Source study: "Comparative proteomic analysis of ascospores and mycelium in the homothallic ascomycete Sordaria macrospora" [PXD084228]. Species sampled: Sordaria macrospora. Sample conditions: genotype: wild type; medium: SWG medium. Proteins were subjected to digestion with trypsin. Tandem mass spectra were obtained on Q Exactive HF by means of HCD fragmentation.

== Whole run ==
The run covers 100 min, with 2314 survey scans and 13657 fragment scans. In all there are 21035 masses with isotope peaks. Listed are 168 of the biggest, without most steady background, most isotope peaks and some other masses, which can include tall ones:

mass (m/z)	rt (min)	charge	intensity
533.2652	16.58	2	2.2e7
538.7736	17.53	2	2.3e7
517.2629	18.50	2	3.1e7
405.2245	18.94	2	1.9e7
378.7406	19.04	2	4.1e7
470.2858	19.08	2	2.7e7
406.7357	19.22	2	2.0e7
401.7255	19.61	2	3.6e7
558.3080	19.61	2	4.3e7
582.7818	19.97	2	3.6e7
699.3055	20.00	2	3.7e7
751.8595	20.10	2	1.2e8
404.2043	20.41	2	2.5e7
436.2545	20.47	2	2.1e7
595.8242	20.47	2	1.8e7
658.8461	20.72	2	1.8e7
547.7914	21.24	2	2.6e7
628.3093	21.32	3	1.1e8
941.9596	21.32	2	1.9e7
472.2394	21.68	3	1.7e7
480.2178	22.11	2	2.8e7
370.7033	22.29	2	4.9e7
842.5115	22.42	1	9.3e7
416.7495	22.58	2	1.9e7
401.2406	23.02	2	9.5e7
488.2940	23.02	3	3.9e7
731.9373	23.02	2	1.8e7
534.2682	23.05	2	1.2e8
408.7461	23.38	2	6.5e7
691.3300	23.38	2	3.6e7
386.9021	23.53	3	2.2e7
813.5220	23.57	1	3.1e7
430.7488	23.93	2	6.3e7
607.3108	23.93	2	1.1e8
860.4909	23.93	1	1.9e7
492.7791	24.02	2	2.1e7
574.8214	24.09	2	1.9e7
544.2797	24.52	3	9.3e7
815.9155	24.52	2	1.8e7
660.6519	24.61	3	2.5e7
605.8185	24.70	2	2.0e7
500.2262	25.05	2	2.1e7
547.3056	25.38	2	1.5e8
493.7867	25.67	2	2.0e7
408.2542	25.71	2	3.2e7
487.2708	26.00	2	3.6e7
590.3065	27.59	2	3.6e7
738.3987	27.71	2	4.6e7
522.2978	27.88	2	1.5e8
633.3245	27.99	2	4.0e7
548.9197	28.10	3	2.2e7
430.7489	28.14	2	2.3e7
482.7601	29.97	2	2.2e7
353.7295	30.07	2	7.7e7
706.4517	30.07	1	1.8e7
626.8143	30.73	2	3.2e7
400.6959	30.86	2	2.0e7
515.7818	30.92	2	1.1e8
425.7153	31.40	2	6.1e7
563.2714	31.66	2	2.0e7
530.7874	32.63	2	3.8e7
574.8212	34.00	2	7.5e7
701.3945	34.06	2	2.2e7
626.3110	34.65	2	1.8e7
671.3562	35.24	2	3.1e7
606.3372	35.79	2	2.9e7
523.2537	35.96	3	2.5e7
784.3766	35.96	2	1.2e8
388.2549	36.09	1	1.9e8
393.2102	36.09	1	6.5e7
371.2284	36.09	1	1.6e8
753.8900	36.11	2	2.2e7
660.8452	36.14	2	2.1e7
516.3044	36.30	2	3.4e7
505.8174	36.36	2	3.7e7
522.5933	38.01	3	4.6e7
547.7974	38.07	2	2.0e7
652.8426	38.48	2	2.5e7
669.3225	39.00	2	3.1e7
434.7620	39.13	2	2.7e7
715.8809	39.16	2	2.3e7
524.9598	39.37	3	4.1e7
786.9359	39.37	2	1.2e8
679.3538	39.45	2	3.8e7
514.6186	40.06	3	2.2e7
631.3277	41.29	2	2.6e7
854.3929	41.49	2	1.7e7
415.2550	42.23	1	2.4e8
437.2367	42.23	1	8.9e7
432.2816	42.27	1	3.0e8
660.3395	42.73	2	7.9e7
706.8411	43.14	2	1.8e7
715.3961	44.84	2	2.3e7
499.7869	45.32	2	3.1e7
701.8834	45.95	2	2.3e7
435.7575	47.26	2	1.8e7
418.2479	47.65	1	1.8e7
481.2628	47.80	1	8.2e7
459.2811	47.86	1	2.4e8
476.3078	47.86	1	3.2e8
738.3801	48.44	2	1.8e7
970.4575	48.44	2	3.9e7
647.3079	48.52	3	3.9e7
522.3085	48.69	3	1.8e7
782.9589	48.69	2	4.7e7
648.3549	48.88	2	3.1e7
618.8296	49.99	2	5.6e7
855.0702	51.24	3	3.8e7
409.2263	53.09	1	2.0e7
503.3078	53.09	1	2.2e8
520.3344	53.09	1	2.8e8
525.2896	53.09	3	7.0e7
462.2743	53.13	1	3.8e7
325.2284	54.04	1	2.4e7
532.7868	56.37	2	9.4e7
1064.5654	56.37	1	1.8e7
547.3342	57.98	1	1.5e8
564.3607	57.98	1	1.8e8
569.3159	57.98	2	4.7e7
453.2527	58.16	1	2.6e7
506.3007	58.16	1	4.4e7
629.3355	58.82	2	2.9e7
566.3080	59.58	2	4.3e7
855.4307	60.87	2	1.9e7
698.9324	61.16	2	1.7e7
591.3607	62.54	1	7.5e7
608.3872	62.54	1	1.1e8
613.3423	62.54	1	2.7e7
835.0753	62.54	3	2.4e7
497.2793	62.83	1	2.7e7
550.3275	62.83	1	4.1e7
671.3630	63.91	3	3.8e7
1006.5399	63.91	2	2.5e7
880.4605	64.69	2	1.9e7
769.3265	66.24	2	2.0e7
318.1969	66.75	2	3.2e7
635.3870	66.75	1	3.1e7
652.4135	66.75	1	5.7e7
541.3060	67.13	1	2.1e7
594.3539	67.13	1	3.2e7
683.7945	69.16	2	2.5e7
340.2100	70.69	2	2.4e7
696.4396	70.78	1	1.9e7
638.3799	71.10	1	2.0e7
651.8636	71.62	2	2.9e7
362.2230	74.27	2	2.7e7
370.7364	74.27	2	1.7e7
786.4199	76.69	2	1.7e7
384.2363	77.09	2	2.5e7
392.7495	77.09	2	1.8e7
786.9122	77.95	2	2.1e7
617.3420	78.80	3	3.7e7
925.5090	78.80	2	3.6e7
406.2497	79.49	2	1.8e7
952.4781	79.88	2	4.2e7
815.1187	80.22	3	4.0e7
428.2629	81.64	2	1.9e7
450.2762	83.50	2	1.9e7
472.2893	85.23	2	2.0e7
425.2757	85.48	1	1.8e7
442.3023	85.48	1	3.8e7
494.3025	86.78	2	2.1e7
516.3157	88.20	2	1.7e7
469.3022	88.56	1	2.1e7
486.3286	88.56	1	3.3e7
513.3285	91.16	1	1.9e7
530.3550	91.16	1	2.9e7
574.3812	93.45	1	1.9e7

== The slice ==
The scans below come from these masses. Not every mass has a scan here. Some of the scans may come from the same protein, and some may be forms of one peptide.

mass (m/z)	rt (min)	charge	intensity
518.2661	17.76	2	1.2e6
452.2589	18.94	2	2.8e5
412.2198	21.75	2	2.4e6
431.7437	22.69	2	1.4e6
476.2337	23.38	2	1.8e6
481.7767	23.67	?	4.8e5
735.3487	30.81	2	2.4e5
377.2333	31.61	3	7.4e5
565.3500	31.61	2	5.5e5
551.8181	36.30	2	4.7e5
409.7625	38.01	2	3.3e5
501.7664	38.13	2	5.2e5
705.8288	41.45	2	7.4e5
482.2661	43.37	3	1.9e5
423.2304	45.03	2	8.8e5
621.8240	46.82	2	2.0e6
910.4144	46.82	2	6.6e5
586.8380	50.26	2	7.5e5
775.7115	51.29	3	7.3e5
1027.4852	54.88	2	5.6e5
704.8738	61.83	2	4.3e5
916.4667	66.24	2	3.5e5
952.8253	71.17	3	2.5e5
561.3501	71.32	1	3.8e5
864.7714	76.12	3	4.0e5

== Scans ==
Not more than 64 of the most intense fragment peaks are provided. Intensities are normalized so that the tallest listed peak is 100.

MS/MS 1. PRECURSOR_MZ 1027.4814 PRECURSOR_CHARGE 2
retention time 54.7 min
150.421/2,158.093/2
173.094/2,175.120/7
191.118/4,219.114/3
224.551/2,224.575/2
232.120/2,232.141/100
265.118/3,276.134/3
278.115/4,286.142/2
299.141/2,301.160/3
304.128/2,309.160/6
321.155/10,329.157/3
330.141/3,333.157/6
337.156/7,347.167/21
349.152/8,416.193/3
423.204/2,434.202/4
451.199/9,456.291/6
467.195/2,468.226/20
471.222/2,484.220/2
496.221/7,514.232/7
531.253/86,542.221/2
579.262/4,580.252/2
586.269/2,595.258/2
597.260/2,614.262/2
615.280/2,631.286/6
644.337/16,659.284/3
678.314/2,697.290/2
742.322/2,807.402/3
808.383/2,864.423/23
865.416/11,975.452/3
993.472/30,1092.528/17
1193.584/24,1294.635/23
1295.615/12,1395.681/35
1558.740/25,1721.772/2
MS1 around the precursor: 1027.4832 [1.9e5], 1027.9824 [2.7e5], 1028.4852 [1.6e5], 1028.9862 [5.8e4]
Annotation: y1 175.120 | y2 232.141 | y3 347.167 | y4 434.202 | y5 531.253 | y6 644.337 | y7 807.402 | y8 864.423 | y9 993.472 | y10 1092.528 | y11 1193.584 | y12 1294.635 | y13 1395.681 | y14 1558.740 | b2 219.114 | b3 276.134 | b4 333.157 | b5 496.221 | b6 659.284 | y1-NH3 158.093 | y3-H2O 329.157 | y3-NH3 330.141 | y4-H2O 416.193 | y5-NH3 514.232 | y9-H2O 975.452 | b7-H2O 742.322 | a2 191.118 | a5 468.226 | a6 631.286 | int YT 265.118 | int GGY 278.115 | int VEG 286.142 | int AGGY 349.152
Call: FAGGYYTTTVEGYIPSN(deam)GR
Reliability: 99%
Runners-up: none in contention

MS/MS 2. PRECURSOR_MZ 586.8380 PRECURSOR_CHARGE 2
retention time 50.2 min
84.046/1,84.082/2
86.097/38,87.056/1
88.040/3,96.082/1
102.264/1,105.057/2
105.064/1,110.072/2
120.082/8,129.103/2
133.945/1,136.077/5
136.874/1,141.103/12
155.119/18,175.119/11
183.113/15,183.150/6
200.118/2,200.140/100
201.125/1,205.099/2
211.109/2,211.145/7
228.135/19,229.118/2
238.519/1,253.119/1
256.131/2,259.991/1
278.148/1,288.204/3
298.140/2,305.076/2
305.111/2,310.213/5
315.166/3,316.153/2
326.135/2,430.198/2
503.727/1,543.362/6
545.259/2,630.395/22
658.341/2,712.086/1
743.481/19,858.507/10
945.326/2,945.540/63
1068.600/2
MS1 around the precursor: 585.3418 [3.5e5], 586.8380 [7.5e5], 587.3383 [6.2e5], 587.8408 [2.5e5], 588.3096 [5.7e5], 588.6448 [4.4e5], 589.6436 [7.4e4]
Annotation: y1 175.119 | y2 288.204 | y5 543.362 | y6 630.395 | y7 743.481 | y8 858.507 | y9 945.540 | b2 228.135 | b3 315.166 | b4 430.198 | b2-NH3 211.109 | b3-NH3 298.140 | a1 87.056 | a2 200.140 | int IS-H2O 183.113 | int IS 201.125 | int DI 229.118 | int ISD 316.153 | Imm-L/I 86.097 | Imm-D 88.040
Call: NISDISAALIR
Reliability: 99%
Runners-up: none in contention

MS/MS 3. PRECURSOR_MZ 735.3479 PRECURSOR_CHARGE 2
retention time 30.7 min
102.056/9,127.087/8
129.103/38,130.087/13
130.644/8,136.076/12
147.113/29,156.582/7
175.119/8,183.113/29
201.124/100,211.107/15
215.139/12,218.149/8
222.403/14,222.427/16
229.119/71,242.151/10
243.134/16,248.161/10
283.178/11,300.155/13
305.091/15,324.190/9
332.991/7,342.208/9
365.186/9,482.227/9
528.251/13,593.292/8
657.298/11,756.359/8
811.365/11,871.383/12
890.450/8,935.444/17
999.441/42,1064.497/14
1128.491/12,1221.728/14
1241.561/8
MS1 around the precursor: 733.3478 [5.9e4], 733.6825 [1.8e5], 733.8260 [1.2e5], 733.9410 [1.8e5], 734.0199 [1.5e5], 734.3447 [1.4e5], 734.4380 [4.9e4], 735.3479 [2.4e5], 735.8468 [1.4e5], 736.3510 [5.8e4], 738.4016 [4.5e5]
Annotation: y1 147.113 | y2 218.149 | y3 365.186 | y4 528.251 | y5 657.298 | y6 756.359 | y7 871.383 | y9 999.441 | y10 1128.491 | y11 1241.561 | b2 229.119 | b3 342.208 | y1-H2O 129.103 | y1-NH3 130.087 | y5-CH4SO 593.292 | y9-CH4SO 935.444 | y10-CH4SO 1064.497 | b2-H2O 211.107 | b3-H2O 324.190 | a1 102.056 | a2 201.124 | int LE-CO 215.139 | int LE 243.134 | int LEG 300.155 | Imm-Y 136.076
Call: EVLEGADVEYM(ox)AK
Reliability: 99%
Runners-up: none in contention

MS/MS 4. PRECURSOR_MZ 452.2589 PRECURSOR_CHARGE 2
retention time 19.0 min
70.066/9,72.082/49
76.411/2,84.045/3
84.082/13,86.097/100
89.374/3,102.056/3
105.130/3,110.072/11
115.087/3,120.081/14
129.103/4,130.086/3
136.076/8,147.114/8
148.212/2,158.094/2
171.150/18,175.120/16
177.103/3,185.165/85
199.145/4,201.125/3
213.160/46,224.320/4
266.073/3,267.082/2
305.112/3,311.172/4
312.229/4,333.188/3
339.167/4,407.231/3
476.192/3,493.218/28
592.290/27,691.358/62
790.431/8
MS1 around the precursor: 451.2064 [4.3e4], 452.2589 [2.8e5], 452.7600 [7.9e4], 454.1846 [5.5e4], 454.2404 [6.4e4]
Annotation: y1 175.120 | y3 333.188 | y4 493.218 | y5 592.290 | y6 691.358 | y7 790.431 | b2 213.160 | b3 312.229 | y1-NH3 158.094 | y4-NH3 476.192 | a2 185.165 | int VV-CO 171.150 | int VV 199.145 | Imm-V 72.082 | Imm-L/I 86.097
Call: LVVVC(cam)SAR
Reliability: 99%
Runners-up: none in contention

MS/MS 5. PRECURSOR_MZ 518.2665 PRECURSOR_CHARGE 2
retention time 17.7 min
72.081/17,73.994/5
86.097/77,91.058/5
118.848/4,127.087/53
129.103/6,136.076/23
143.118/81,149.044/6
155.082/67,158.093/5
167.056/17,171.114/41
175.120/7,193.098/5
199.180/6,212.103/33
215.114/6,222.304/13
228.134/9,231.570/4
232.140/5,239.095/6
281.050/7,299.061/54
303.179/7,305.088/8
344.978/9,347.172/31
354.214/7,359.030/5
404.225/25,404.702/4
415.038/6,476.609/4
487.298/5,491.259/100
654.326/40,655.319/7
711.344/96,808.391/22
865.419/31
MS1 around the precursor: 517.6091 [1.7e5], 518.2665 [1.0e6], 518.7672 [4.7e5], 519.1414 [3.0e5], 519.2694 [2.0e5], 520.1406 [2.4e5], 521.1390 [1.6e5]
Annotation: y1 175.120 | y2 232.140 | y3 303.179 | y4 404.225 | y5 491.259 | y6 654.326 | y7 711.344 | y8 808.391 | y8++ 404.702 | y9 865.419 | b2 171.114 | b3 228.134 | y1-NH3 158.093 | y2-NH3 215.114 | y7-H2O++ 347.172 | a2 143.118 | int GP-CO 127.087 | int GP 155.082 | int GPG 212.103 | Imm-L/I 86.097 | Imm-Y 136.076
Call: GLGPGYSTAGR
Reliability: 99%
Runners-up: none in contention

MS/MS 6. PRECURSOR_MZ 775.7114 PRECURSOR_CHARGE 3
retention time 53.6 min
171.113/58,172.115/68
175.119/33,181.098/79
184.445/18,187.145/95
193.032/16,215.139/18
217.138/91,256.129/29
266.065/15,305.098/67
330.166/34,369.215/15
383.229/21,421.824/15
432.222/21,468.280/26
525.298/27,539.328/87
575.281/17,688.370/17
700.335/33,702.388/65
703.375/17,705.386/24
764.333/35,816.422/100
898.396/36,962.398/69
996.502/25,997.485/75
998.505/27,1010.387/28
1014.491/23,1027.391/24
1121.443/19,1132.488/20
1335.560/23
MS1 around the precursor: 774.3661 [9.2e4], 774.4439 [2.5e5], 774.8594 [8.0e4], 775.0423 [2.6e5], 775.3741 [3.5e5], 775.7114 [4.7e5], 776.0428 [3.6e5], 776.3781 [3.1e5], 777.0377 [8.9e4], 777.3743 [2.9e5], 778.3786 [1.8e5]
Annotation: none
Call: no peptide assigned

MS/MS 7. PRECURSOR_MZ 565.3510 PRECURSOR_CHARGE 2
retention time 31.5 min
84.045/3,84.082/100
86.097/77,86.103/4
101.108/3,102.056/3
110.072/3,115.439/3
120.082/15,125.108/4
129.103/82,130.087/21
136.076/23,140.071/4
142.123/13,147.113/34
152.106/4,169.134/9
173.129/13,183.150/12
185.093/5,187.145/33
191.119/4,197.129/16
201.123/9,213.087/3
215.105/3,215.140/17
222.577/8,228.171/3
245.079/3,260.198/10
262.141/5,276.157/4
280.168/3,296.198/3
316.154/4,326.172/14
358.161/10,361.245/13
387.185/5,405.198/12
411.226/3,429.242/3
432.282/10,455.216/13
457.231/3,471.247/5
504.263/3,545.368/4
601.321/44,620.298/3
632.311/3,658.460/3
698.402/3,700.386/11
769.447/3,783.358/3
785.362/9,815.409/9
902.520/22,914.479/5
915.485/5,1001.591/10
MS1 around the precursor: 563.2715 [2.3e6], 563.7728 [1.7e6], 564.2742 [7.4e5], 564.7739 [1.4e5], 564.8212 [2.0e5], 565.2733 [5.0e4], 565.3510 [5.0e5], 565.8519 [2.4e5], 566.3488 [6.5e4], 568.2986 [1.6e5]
Annotation: y1 147.113 | y2 260.198 | y3 361.245 | y4 432.282 | y5 545.368 | y8 902.520 | y9 1001.591 | b2 228.171 | b7 769.447 | y1-H2O 129.103 | y1-NH3 130.087 | b3-NH3 326.172 | b4-NH3 455.216 | a1 101.108 | int DEL 358.161 | int VDEL 457.231 | int DELL 471.247 | Imm-E-H2O 84.045 | Imm-K-NH3 84.082 | Imm-L/I 86.097 | Imm-E 102.056
Call: KVDELLATLK
Reliability: 90%
Runners-up: none in contention

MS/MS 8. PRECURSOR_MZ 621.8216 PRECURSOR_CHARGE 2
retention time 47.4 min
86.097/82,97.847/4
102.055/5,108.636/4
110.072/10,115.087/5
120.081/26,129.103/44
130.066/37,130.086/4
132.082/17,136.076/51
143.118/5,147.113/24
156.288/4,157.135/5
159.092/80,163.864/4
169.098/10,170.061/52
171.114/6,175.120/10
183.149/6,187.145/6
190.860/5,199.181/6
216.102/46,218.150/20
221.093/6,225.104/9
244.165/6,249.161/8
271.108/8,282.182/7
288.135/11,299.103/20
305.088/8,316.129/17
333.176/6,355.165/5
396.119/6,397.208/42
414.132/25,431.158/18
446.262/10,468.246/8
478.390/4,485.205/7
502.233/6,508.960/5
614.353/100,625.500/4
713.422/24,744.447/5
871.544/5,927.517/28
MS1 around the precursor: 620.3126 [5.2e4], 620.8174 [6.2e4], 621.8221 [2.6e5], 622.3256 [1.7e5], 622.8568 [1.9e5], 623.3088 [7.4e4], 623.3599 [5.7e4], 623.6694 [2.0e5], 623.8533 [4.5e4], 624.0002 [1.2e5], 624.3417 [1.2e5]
Annotation: y1 147.113 | y2 218.150 | y3 333.176 | y4 446.262 | y6 614.353 | y7 713.422 | y9 927.517 | b2 316.129 | b3 431.158 | y1-H2O 129.103 | y1-NH3 130.086 | a2 288.135 | int PA 169.098 | int PAL 282.182 | int PALD 397.208 | int PALDA 468.246 | Imm-L/I 86.097 | Imm-E 102.055 | Imm-W 159.092
Call: WEDVVPALDAK
Reliability: 99%
Runners-up: none in contention

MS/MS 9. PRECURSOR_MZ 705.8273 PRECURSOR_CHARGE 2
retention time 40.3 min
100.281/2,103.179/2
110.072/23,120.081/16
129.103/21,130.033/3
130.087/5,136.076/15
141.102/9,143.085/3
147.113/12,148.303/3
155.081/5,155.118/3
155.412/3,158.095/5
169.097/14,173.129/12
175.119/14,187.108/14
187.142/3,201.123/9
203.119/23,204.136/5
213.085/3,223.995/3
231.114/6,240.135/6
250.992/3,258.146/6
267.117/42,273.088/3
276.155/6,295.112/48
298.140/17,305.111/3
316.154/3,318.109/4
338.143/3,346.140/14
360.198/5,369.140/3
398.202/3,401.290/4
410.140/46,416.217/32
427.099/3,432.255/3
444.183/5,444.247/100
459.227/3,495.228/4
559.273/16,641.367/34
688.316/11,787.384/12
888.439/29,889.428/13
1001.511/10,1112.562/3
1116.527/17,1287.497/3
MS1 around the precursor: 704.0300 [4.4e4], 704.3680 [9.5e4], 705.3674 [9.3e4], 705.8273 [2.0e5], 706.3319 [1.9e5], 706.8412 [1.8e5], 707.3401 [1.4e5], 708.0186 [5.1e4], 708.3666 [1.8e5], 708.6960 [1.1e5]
Annotation: y1 147.113 | y2 276.155 | y4 444.247 | y5 559.273 | y6 688.316 | y7 787.384 | y8 888.439 | y9 1001.511 | y10 1116.527 | b2 295.112 | b3 410.140 | y1-H2O 129.103 | y1-NH3 130.087 | y2-H2O 258.146 | b2-CH4SO 231.114 | b3-CH4SO 346.140 | b4-CH4SO 459.227 | a2 267.117 | int PA-CO 141.102 | int PA 169.097 | int TV-CO 173.129 | int TV 201.123 | int DP 213.085 | int PAE 298.140 | Imm-F 120.081
Call: M(ox)FDITVEDPAEK
Reliability: 99%
Runners-up: none in contention

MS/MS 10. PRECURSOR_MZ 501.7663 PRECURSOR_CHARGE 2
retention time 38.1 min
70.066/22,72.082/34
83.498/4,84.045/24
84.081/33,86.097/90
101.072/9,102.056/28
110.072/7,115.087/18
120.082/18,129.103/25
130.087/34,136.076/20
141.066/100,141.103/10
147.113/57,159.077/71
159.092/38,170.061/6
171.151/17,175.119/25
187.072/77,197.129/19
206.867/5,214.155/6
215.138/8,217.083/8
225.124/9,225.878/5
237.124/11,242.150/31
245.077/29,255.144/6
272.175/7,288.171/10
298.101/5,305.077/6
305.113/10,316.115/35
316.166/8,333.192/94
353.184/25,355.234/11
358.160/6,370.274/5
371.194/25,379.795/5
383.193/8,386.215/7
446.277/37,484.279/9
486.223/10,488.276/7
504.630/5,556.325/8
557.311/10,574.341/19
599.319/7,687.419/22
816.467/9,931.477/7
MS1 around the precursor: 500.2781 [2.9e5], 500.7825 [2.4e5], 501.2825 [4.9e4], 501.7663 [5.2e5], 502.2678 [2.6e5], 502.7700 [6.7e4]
Annotation: y1 147.113 | y2 333.192 | y3 446.277 | y4 574.341 | y5 687.419 | y6 816.467 | b2 187.072 | b3 316.115 | y1-H2O 129.103 | y1-NH3 130.087 | y2-NH3 316.166 | y4-H2O 556.325 | y4-NH3 557.311 | b3-H2O 298.101 | a2 159.077 | int LQ-CO 214.155 | int DE-CO 217.083 | int LQ 242.150 | int DE 245.077 | int ELQ-H2O 353.184 | int LQI 355.234 | int DEL 358.160 | int ELQ 371.194 | int ELQI 484.279 | int DELQ 486.223 | Imm-E-H2O 84.045 | Imm-K-NH3 84.081 | Imm-L/I 86.097 | Imm-Q 101.072 | Imm-E 102.056 | Imm-W 159.092
Call: ADELQIWK
Reliability: 99%
Runners-up: none in contention

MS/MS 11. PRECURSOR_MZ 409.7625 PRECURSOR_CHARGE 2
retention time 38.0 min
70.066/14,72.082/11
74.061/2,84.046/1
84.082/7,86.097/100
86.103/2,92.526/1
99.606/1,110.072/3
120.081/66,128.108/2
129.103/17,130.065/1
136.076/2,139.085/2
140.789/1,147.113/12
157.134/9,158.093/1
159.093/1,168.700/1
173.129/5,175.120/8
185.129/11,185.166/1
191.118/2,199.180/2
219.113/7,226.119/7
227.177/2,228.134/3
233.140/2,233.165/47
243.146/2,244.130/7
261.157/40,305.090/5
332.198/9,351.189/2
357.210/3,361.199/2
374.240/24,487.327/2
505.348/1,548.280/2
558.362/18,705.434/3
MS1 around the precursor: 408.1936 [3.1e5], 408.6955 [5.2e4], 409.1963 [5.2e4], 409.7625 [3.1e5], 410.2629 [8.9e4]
Annotation: y1 147.113 | y3 374.240 | y4 487.327 | y6 705.434 | b2 261.157 | b3 332.198 | b5 558.362 | y1-H2O 129.103 | y2-NH3 244.130 | y3-NH3 357.210 | b2-H2O 243.146 | a2 233.165 | int AI-CO 157.134 | int AI 185.129 | int FA-CO 191.118 | int IL-CO 199.180 | int FA 219.113 | int IL 227.177 | int LN 228.134 | Imm-K-NH3 84.082 | Imm-L/I 86.097 | Imm-F 120.081
Call: LFAILNK
Reliability: 99%
Runners-up: none in contention

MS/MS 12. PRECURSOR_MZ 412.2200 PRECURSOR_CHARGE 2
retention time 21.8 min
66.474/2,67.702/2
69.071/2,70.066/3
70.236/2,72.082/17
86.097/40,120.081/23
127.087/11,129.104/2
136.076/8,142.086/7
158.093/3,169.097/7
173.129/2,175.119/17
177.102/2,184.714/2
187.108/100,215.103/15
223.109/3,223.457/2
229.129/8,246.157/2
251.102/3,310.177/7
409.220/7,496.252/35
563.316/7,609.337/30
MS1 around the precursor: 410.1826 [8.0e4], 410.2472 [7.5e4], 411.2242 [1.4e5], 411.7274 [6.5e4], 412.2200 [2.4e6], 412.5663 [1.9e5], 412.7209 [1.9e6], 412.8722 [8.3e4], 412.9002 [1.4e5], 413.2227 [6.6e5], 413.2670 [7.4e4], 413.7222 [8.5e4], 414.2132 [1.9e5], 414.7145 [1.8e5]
Annotation: y1 175.119 | y2 246.157 | y3 409.220 | y4 496.252 | y5 609.337 | b2 215.103 | y1-NH3 158.093 | y2-NH3 229.129 | b3-H2O 310.177 | a2 187.108 | int SY-CO 223.109 | int SY 251.102 | Imm-V 72.082 | Imm-L/I 86.097 | Imm-Y 136.076
Call: DVISYAR
Reliability: 99%
Runners-up: none in contention

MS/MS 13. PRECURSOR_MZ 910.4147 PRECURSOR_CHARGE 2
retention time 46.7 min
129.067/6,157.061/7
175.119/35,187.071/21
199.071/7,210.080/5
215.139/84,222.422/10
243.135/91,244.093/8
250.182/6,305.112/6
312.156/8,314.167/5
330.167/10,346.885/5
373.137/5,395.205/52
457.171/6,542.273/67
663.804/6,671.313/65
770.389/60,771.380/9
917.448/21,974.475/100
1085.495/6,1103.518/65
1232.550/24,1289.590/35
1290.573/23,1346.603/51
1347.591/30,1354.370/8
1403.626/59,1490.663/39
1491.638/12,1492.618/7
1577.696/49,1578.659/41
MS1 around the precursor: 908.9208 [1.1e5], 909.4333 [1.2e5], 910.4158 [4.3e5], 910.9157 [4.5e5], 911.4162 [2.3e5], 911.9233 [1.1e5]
Annotation: y1 175.119 | y3 395.205 | y4 542.273 | y5 671.313 | y6 770.389 | y7 917.448 | y8 974.475 | y9 1103.518 | y10 1232.550 | y11 1289.590 | y12 1346.603 | y13 1403.626 | y14 1490.663 | y15 1577.696 | b2 243.135 | b3 330.167 | y9-H2O 1085.495 | b3-H2O 312.156 | a2 215.139 | int GE 187.071 | int GGE 244.093 | int GGEE 373.137
Call: LESSGGGEEGFVEFGYR
Reliability: 99%
Runners-up: none in contention

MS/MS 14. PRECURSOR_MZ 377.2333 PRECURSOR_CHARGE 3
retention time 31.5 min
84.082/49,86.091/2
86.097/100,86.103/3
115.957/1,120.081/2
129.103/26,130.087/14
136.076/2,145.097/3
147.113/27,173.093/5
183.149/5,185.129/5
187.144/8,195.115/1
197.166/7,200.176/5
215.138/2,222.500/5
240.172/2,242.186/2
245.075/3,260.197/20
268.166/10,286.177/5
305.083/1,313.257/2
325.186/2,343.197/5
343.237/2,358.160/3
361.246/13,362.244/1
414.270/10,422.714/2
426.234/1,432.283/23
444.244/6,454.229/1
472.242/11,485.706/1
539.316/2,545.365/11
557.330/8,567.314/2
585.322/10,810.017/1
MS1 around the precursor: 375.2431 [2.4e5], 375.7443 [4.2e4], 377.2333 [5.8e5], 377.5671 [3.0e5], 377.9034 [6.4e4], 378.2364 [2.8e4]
Same neutral mass as scan 7, at another charge and at about the same time. Recurring here: scan 7's y1, y2, y3, y4 and y5.
Annotation: y1 147.113 | y2 260.197 | y3 361.246 | y4 432.283 | y5 545.365 | b3 343.197 | b4 472.242 | b5 585.322 | y1-H2O 129.103 | y1-NH3 130.087 | y2-H2O 242.186 | y3-H2O 343.237 | y4-H2O 414.270 | b3-H2O 325.186 | b4-H2O 454.229 | b5-H2O 567.314 | a2 200.176 | a4 444.244 | a5 557.330 | int AT-CO 145.097 | int AT 173.093 | int LA 185.129 | int TL-CO 187.144 | int TL 215.138 | int DE 245.075 | int LAT-H2O 268.166 | int LAT 286.177 | int DEL 358.160 | Imm-K-NH3 84.082 | Imm-L/I 86.097
Call: KVDELLATLK
Reliability: 99%
Runners-up: none in contention

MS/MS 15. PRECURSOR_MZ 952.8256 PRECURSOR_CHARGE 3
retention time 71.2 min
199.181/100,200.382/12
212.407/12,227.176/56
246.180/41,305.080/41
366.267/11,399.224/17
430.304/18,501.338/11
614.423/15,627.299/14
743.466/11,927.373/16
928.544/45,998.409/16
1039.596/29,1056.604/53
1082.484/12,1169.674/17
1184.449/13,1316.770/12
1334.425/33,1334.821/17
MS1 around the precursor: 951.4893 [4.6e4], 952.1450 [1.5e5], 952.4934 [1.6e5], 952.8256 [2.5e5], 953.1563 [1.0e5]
Annotation: y2 246.180 | y4 430.304 | y5 501.338 | y6 614.423 | y7 743.466 | y9 928.544 | y10 1056.604 | y11 1169.674 | y12 1316.770 | b2 227.176 | b4 399.224 | b10 1082.484 | a2 199.181
Call: IIGDIC(cam)SDHAAAADQFIQNAELAAIVK as its M+2 isotope
Reliability: 90%
Runners-up: none in contention

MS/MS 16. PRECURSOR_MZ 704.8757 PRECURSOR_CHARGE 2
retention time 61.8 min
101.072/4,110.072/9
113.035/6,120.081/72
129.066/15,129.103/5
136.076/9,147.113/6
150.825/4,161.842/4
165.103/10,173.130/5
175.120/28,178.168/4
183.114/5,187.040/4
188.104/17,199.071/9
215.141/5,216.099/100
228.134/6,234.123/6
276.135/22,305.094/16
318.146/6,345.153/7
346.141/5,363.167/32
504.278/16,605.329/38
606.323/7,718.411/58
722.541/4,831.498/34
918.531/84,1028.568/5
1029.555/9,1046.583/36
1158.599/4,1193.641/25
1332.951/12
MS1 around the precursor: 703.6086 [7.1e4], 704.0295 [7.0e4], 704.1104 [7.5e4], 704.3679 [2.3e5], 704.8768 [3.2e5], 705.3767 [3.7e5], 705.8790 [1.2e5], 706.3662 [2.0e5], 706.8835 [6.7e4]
Annotation: y1 175.120 | y4 504.278 | y5 605.329 | y6 718.411 | y7 831.498 | y8 918.531 | y9 1046.583 | y10 1193.641 | b2 216.099 | b3 363.167 | y9-H2O 1028.568 | y9-NH3 1029.555 | b2-NH3 199.071 | b3-H2O 345.153 | b3-NH3 346.141 | a2 188.104 | int IT 215.141 | int FQ 276.135 | Imm-Q 101.072 | Imm-F 120.081
Call: TNFQSIITSLER
Reliability: 99%
Runners-up: none in contention

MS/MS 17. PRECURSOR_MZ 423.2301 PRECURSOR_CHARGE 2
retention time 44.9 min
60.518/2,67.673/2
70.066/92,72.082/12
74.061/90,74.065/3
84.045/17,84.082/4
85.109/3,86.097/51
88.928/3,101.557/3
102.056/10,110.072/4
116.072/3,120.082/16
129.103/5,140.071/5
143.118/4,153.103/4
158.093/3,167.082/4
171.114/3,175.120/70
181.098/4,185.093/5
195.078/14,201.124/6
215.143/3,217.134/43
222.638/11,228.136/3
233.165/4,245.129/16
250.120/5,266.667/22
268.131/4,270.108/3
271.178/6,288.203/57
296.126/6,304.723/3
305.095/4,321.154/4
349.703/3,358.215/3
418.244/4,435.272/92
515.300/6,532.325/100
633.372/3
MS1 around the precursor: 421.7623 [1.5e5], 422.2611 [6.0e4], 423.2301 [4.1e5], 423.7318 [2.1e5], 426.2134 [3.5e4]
Annotation: y1 175.120 | y2 288.203 | y3 435.272 | y4 532.325 | y4++ 266.667 | y5 633.372 | y1-NH3 158.093 | y2-NH3 271.178 | y3-NH3 418.244 | y4-NH3 515.300 | b2-H2O 195.078 | b3-H2O 296.126 | a1 84.045 | a2 185.093 | int PF-CO 217.134 | int PF 245.129 | int PFL 358.215 | Imm-P 70.066 | Imm-T 74.061 | Imm-L/I 86.097 | Imm-F 120.082
Call: (pyro)-QTTPFLR
Reliability: 99%
Runners-up: none in contention

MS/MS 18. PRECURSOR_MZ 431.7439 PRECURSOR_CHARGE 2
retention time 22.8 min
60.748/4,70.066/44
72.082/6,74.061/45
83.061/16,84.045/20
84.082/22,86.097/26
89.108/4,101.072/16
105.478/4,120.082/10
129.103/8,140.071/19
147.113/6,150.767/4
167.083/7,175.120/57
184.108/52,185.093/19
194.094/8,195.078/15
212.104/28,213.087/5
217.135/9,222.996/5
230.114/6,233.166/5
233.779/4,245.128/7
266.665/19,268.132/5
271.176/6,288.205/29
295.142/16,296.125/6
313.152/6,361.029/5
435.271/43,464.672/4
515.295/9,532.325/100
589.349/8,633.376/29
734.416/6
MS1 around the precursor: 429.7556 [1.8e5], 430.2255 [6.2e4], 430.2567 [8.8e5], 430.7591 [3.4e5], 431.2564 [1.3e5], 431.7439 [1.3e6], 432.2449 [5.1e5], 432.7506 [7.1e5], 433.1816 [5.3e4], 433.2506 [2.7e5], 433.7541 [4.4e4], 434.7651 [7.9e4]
Compared with scan 17, the neutral mass is about 17.03 Da heavier. The peaks in common include that scan's y1, y2, y3, y4, y4++ and y5.
Annotation: y1 175.120 | y2 288.205 | y3 435.271 | y4 532.325 | y4++ 266.665 | y5 633.376 | y6 734.416 | b2 230.114 | y2-NH3 271.176 | y4-NH3 515.295 | b2-H2O 212.104 | b2-NH3 213.087 | b3-H2O 313.152 | a1 101.072 | int PF-CO 217.135 | int PF 245.128 | Imm-P 70.066 | Imm-T 74.061 | Imm-Q-NH3 84.045 | Imm-L/I 86.097 | Imm-F 120.082
Call: QTTPFLR
Reliability: 99%
Runners-up: none in contention

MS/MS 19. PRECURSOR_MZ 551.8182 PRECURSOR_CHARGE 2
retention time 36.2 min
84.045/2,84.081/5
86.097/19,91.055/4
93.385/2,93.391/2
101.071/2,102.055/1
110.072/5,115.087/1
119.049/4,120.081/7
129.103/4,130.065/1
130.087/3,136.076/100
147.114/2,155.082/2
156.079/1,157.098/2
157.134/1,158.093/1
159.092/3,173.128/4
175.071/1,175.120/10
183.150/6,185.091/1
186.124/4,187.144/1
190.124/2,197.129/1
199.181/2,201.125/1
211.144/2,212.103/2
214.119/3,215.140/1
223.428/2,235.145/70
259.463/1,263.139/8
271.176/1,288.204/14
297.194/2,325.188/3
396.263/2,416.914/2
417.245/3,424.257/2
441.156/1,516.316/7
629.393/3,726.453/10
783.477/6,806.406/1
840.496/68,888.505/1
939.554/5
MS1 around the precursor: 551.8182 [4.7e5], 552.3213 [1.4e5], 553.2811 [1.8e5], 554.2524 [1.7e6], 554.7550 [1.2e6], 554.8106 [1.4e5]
Annotation: y1 175.120 | y2 288.204 | y3 417.245 | y4 516.316 | y5 629.393 | y6 726.453 | y7 783.477 | y8 840.496 | y9 939.554 | b2 263.139 | y1-NH3 158.093 | y2-NH3 271.176 | a2 235.145 | int VG-CO 129.103 | int GP 155.082 | int VG 157.098 | int PI-CO 183.150 | int PI 211.144 | int GGP 212.103 | int VGG 214.119 | int GGPI 325.188 | Imm-E-H2O 84.045 | Imm-L/I 86.097 | Imm-E 102.055 | Imm-Y 136.076
Call: YVGGPIVEIR
Reliability: 99%
Runners-up: none in contention

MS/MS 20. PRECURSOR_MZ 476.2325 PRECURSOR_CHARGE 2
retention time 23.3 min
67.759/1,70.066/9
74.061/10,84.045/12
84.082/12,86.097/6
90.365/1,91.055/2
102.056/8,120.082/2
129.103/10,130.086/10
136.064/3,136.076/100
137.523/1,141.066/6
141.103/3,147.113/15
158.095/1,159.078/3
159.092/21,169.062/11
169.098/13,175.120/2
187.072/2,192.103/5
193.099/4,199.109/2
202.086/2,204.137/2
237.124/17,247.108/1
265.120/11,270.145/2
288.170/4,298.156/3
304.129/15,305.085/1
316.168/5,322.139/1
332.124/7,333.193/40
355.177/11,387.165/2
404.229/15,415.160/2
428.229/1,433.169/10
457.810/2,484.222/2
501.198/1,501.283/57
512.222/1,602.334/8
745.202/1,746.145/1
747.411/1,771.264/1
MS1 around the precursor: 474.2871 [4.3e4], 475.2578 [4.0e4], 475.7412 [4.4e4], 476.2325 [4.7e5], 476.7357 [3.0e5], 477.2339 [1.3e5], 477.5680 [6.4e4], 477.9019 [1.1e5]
Annotation: y1 147.113 | y2 333.193 | y3 404.229 | y4 501.283 | y5 602.334 | b2 187.072 | y1-H2O 129.103 | y1-NH3 130.086 | y2-NH3 316.168 | b2-H2O 169.062 | b3-H2O 332.124 | b4-H2O 433.169 | a1 102.056 | a2 159.078 | a3 322.139 | int PA-CO 141.103 | int PA 169.098 | int TP 199.109 | int YT-CO 237.124 | int YT-H2O 247.108 | int YT 265.120 | int TPA 270.145 | int PAW 355.177 | Imm-P 70.066 | Imm-T 74.061 | Imm-E-H2O 84.045 | Imm-K-NH3 84.082 | Imm-Y 136.076 | Imm-W 159.092
Call: EGYTPAWK
Reliability: 99%
Runners-up: none in contention

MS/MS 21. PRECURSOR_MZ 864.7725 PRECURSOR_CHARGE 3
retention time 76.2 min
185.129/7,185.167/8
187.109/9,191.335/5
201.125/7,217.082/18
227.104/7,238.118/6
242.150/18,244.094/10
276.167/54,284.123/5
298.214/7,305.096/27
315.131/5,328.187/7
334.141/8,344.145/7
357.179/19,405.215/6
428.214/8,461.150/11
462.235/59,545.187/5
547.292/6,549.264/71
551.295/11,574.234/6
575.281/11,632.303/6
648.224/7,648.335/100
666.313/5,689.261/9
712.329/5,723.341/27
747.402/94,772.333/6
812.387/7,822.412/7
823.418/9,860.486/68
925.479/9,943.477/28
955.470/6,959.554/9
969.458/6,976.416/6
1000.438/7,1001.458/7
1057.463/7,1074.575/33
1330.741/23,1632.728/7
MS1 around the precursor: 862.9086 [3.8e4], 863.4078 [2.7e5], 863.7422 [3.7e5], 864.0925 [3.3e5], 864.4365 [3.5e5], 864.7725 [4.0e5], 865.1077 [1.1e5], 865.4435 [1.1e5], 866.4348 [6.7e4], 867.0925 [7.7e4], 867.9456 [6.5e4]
Annotation: none
Call: none found
Seems to contain ions of: AILAGEGDDLPEGAFYM(ox)VGDFASAR, charge 3, m/z 863.41; its peaks: b2 185.129 | b3 298.214 | y5 551.295 | y7 723.341 | y8 822.412 | b10 955.470

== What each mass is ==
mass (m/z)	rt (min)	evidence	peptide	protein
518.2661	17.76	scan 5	GLGPGYSTAGR	Interferon-related developmental regulator N-terminal domain-containing protein (A0A8S8ZRL4)
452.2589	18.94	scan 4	LVVVC(cam)SAR	Aspartokinase (A0A8S8ZZG5)
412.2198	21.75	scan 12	DVISYAR	Proline--tRNA ligase (A0A8S8ZFQ8)
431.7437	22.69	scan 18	QTTPFLR	Proline--tRNA ligase (A0A8S8ZFQ8)
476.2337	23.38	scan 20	EGYTPAWK	Proline--tRNA ligase (A0A8S8ZFQ8)
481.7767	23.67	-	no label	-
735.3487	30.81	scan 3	EVLEGADVEYM(ox)AK	Interferon-related developmental regulator N-terminal domain-containing protein (A0A8S8ZRL4)
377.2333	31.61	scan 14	KVDELLATLK	Proline--tRNA ligase (A0A8S8ZFQ8)
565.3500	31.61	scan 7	KVDELLATLK	Proline--tRNA ligase (A0A8S8ZFQ8)
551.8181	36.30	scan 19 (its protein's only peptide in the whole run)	YVGGPIVEIR	Cytochrome P450 (A0A8S8ZZI7) (rests on one peptide)
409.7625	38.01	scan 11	LFAILNK	Aspartokinase (A0A8S8ZZG5)
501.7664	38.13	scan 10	ADELQIWK	Aspartokinase (A0A8S8ZZG5)
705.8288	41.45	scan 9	M(ox)FDITVEDPAEK	Proline--tRNA ligase (A0A8S8ZFQ8)
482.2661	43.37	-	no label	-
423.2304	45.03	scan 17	(pyro)-QTTPFLR	Proline--tRNA ligase (A0A8S8ZFQ8)
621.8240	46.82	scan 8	WEDVVPALDAK	Proline--tRNA ligase (A0A8S8ZFQ8)
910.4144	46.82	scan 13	LESSGGGEEGFVEFGYR	Interferon-related developmental regulator N-terminal domain-containing protein (A0A8S8ZRL4)
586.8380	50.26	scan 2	NISDISAALIR	Interferon-related developmental regulator N-terminal domain-containing protein (A0A8S8ZRL4)
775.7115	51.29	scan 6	no label	-
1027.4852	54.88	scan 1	FAGGYYTTTVEGYIPSN(deam)GR	Proline--tRNA ligase (A0A8S8ZFQ8)
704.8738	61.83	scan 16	TNFQSIITSLER	Interferon-related developmental regulator N-terminal domain-containing protein (A0A8S8ZRL4)
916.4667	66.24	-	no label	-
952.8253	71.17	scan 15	IIGDIC(cam)SDHAAAADQFIQNAELAAIVK as its M+2 isotope	Aspartokinase (A0A8S8ZZG5)
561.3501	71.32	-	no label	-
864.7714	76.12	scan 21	no label	-

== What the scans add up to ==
- Scans 1, 7, 8, 9, 12, 14, 17, 18 and 20: 7 peptides of Proline--tRNA ligase (SMACR_01158, A0A8S8ZFQ8). These scans cover residues 191-197, 237-255, 272-283, 347-356, 368-375, 398-404 and 451-461 of its 542 residues.
- Scans 2, 3, 5, 13 and 16: 5 peptides of Interferon-related developmental regulator N-terminal domain-containing protein (SMACR_07832, A0A8S8ZRL4). These scans cover residues 143-153, 351-373, 385-401 and 445-457 of its 462 residues.
- Scans 4, 10, 11 and 15: 4 peptides of Aspartokinase (SMACR_04468, A0A8S8ZZG5). These scans cover residues 46-53, 96-122, 255-262 and 401-407 of its 523 residues.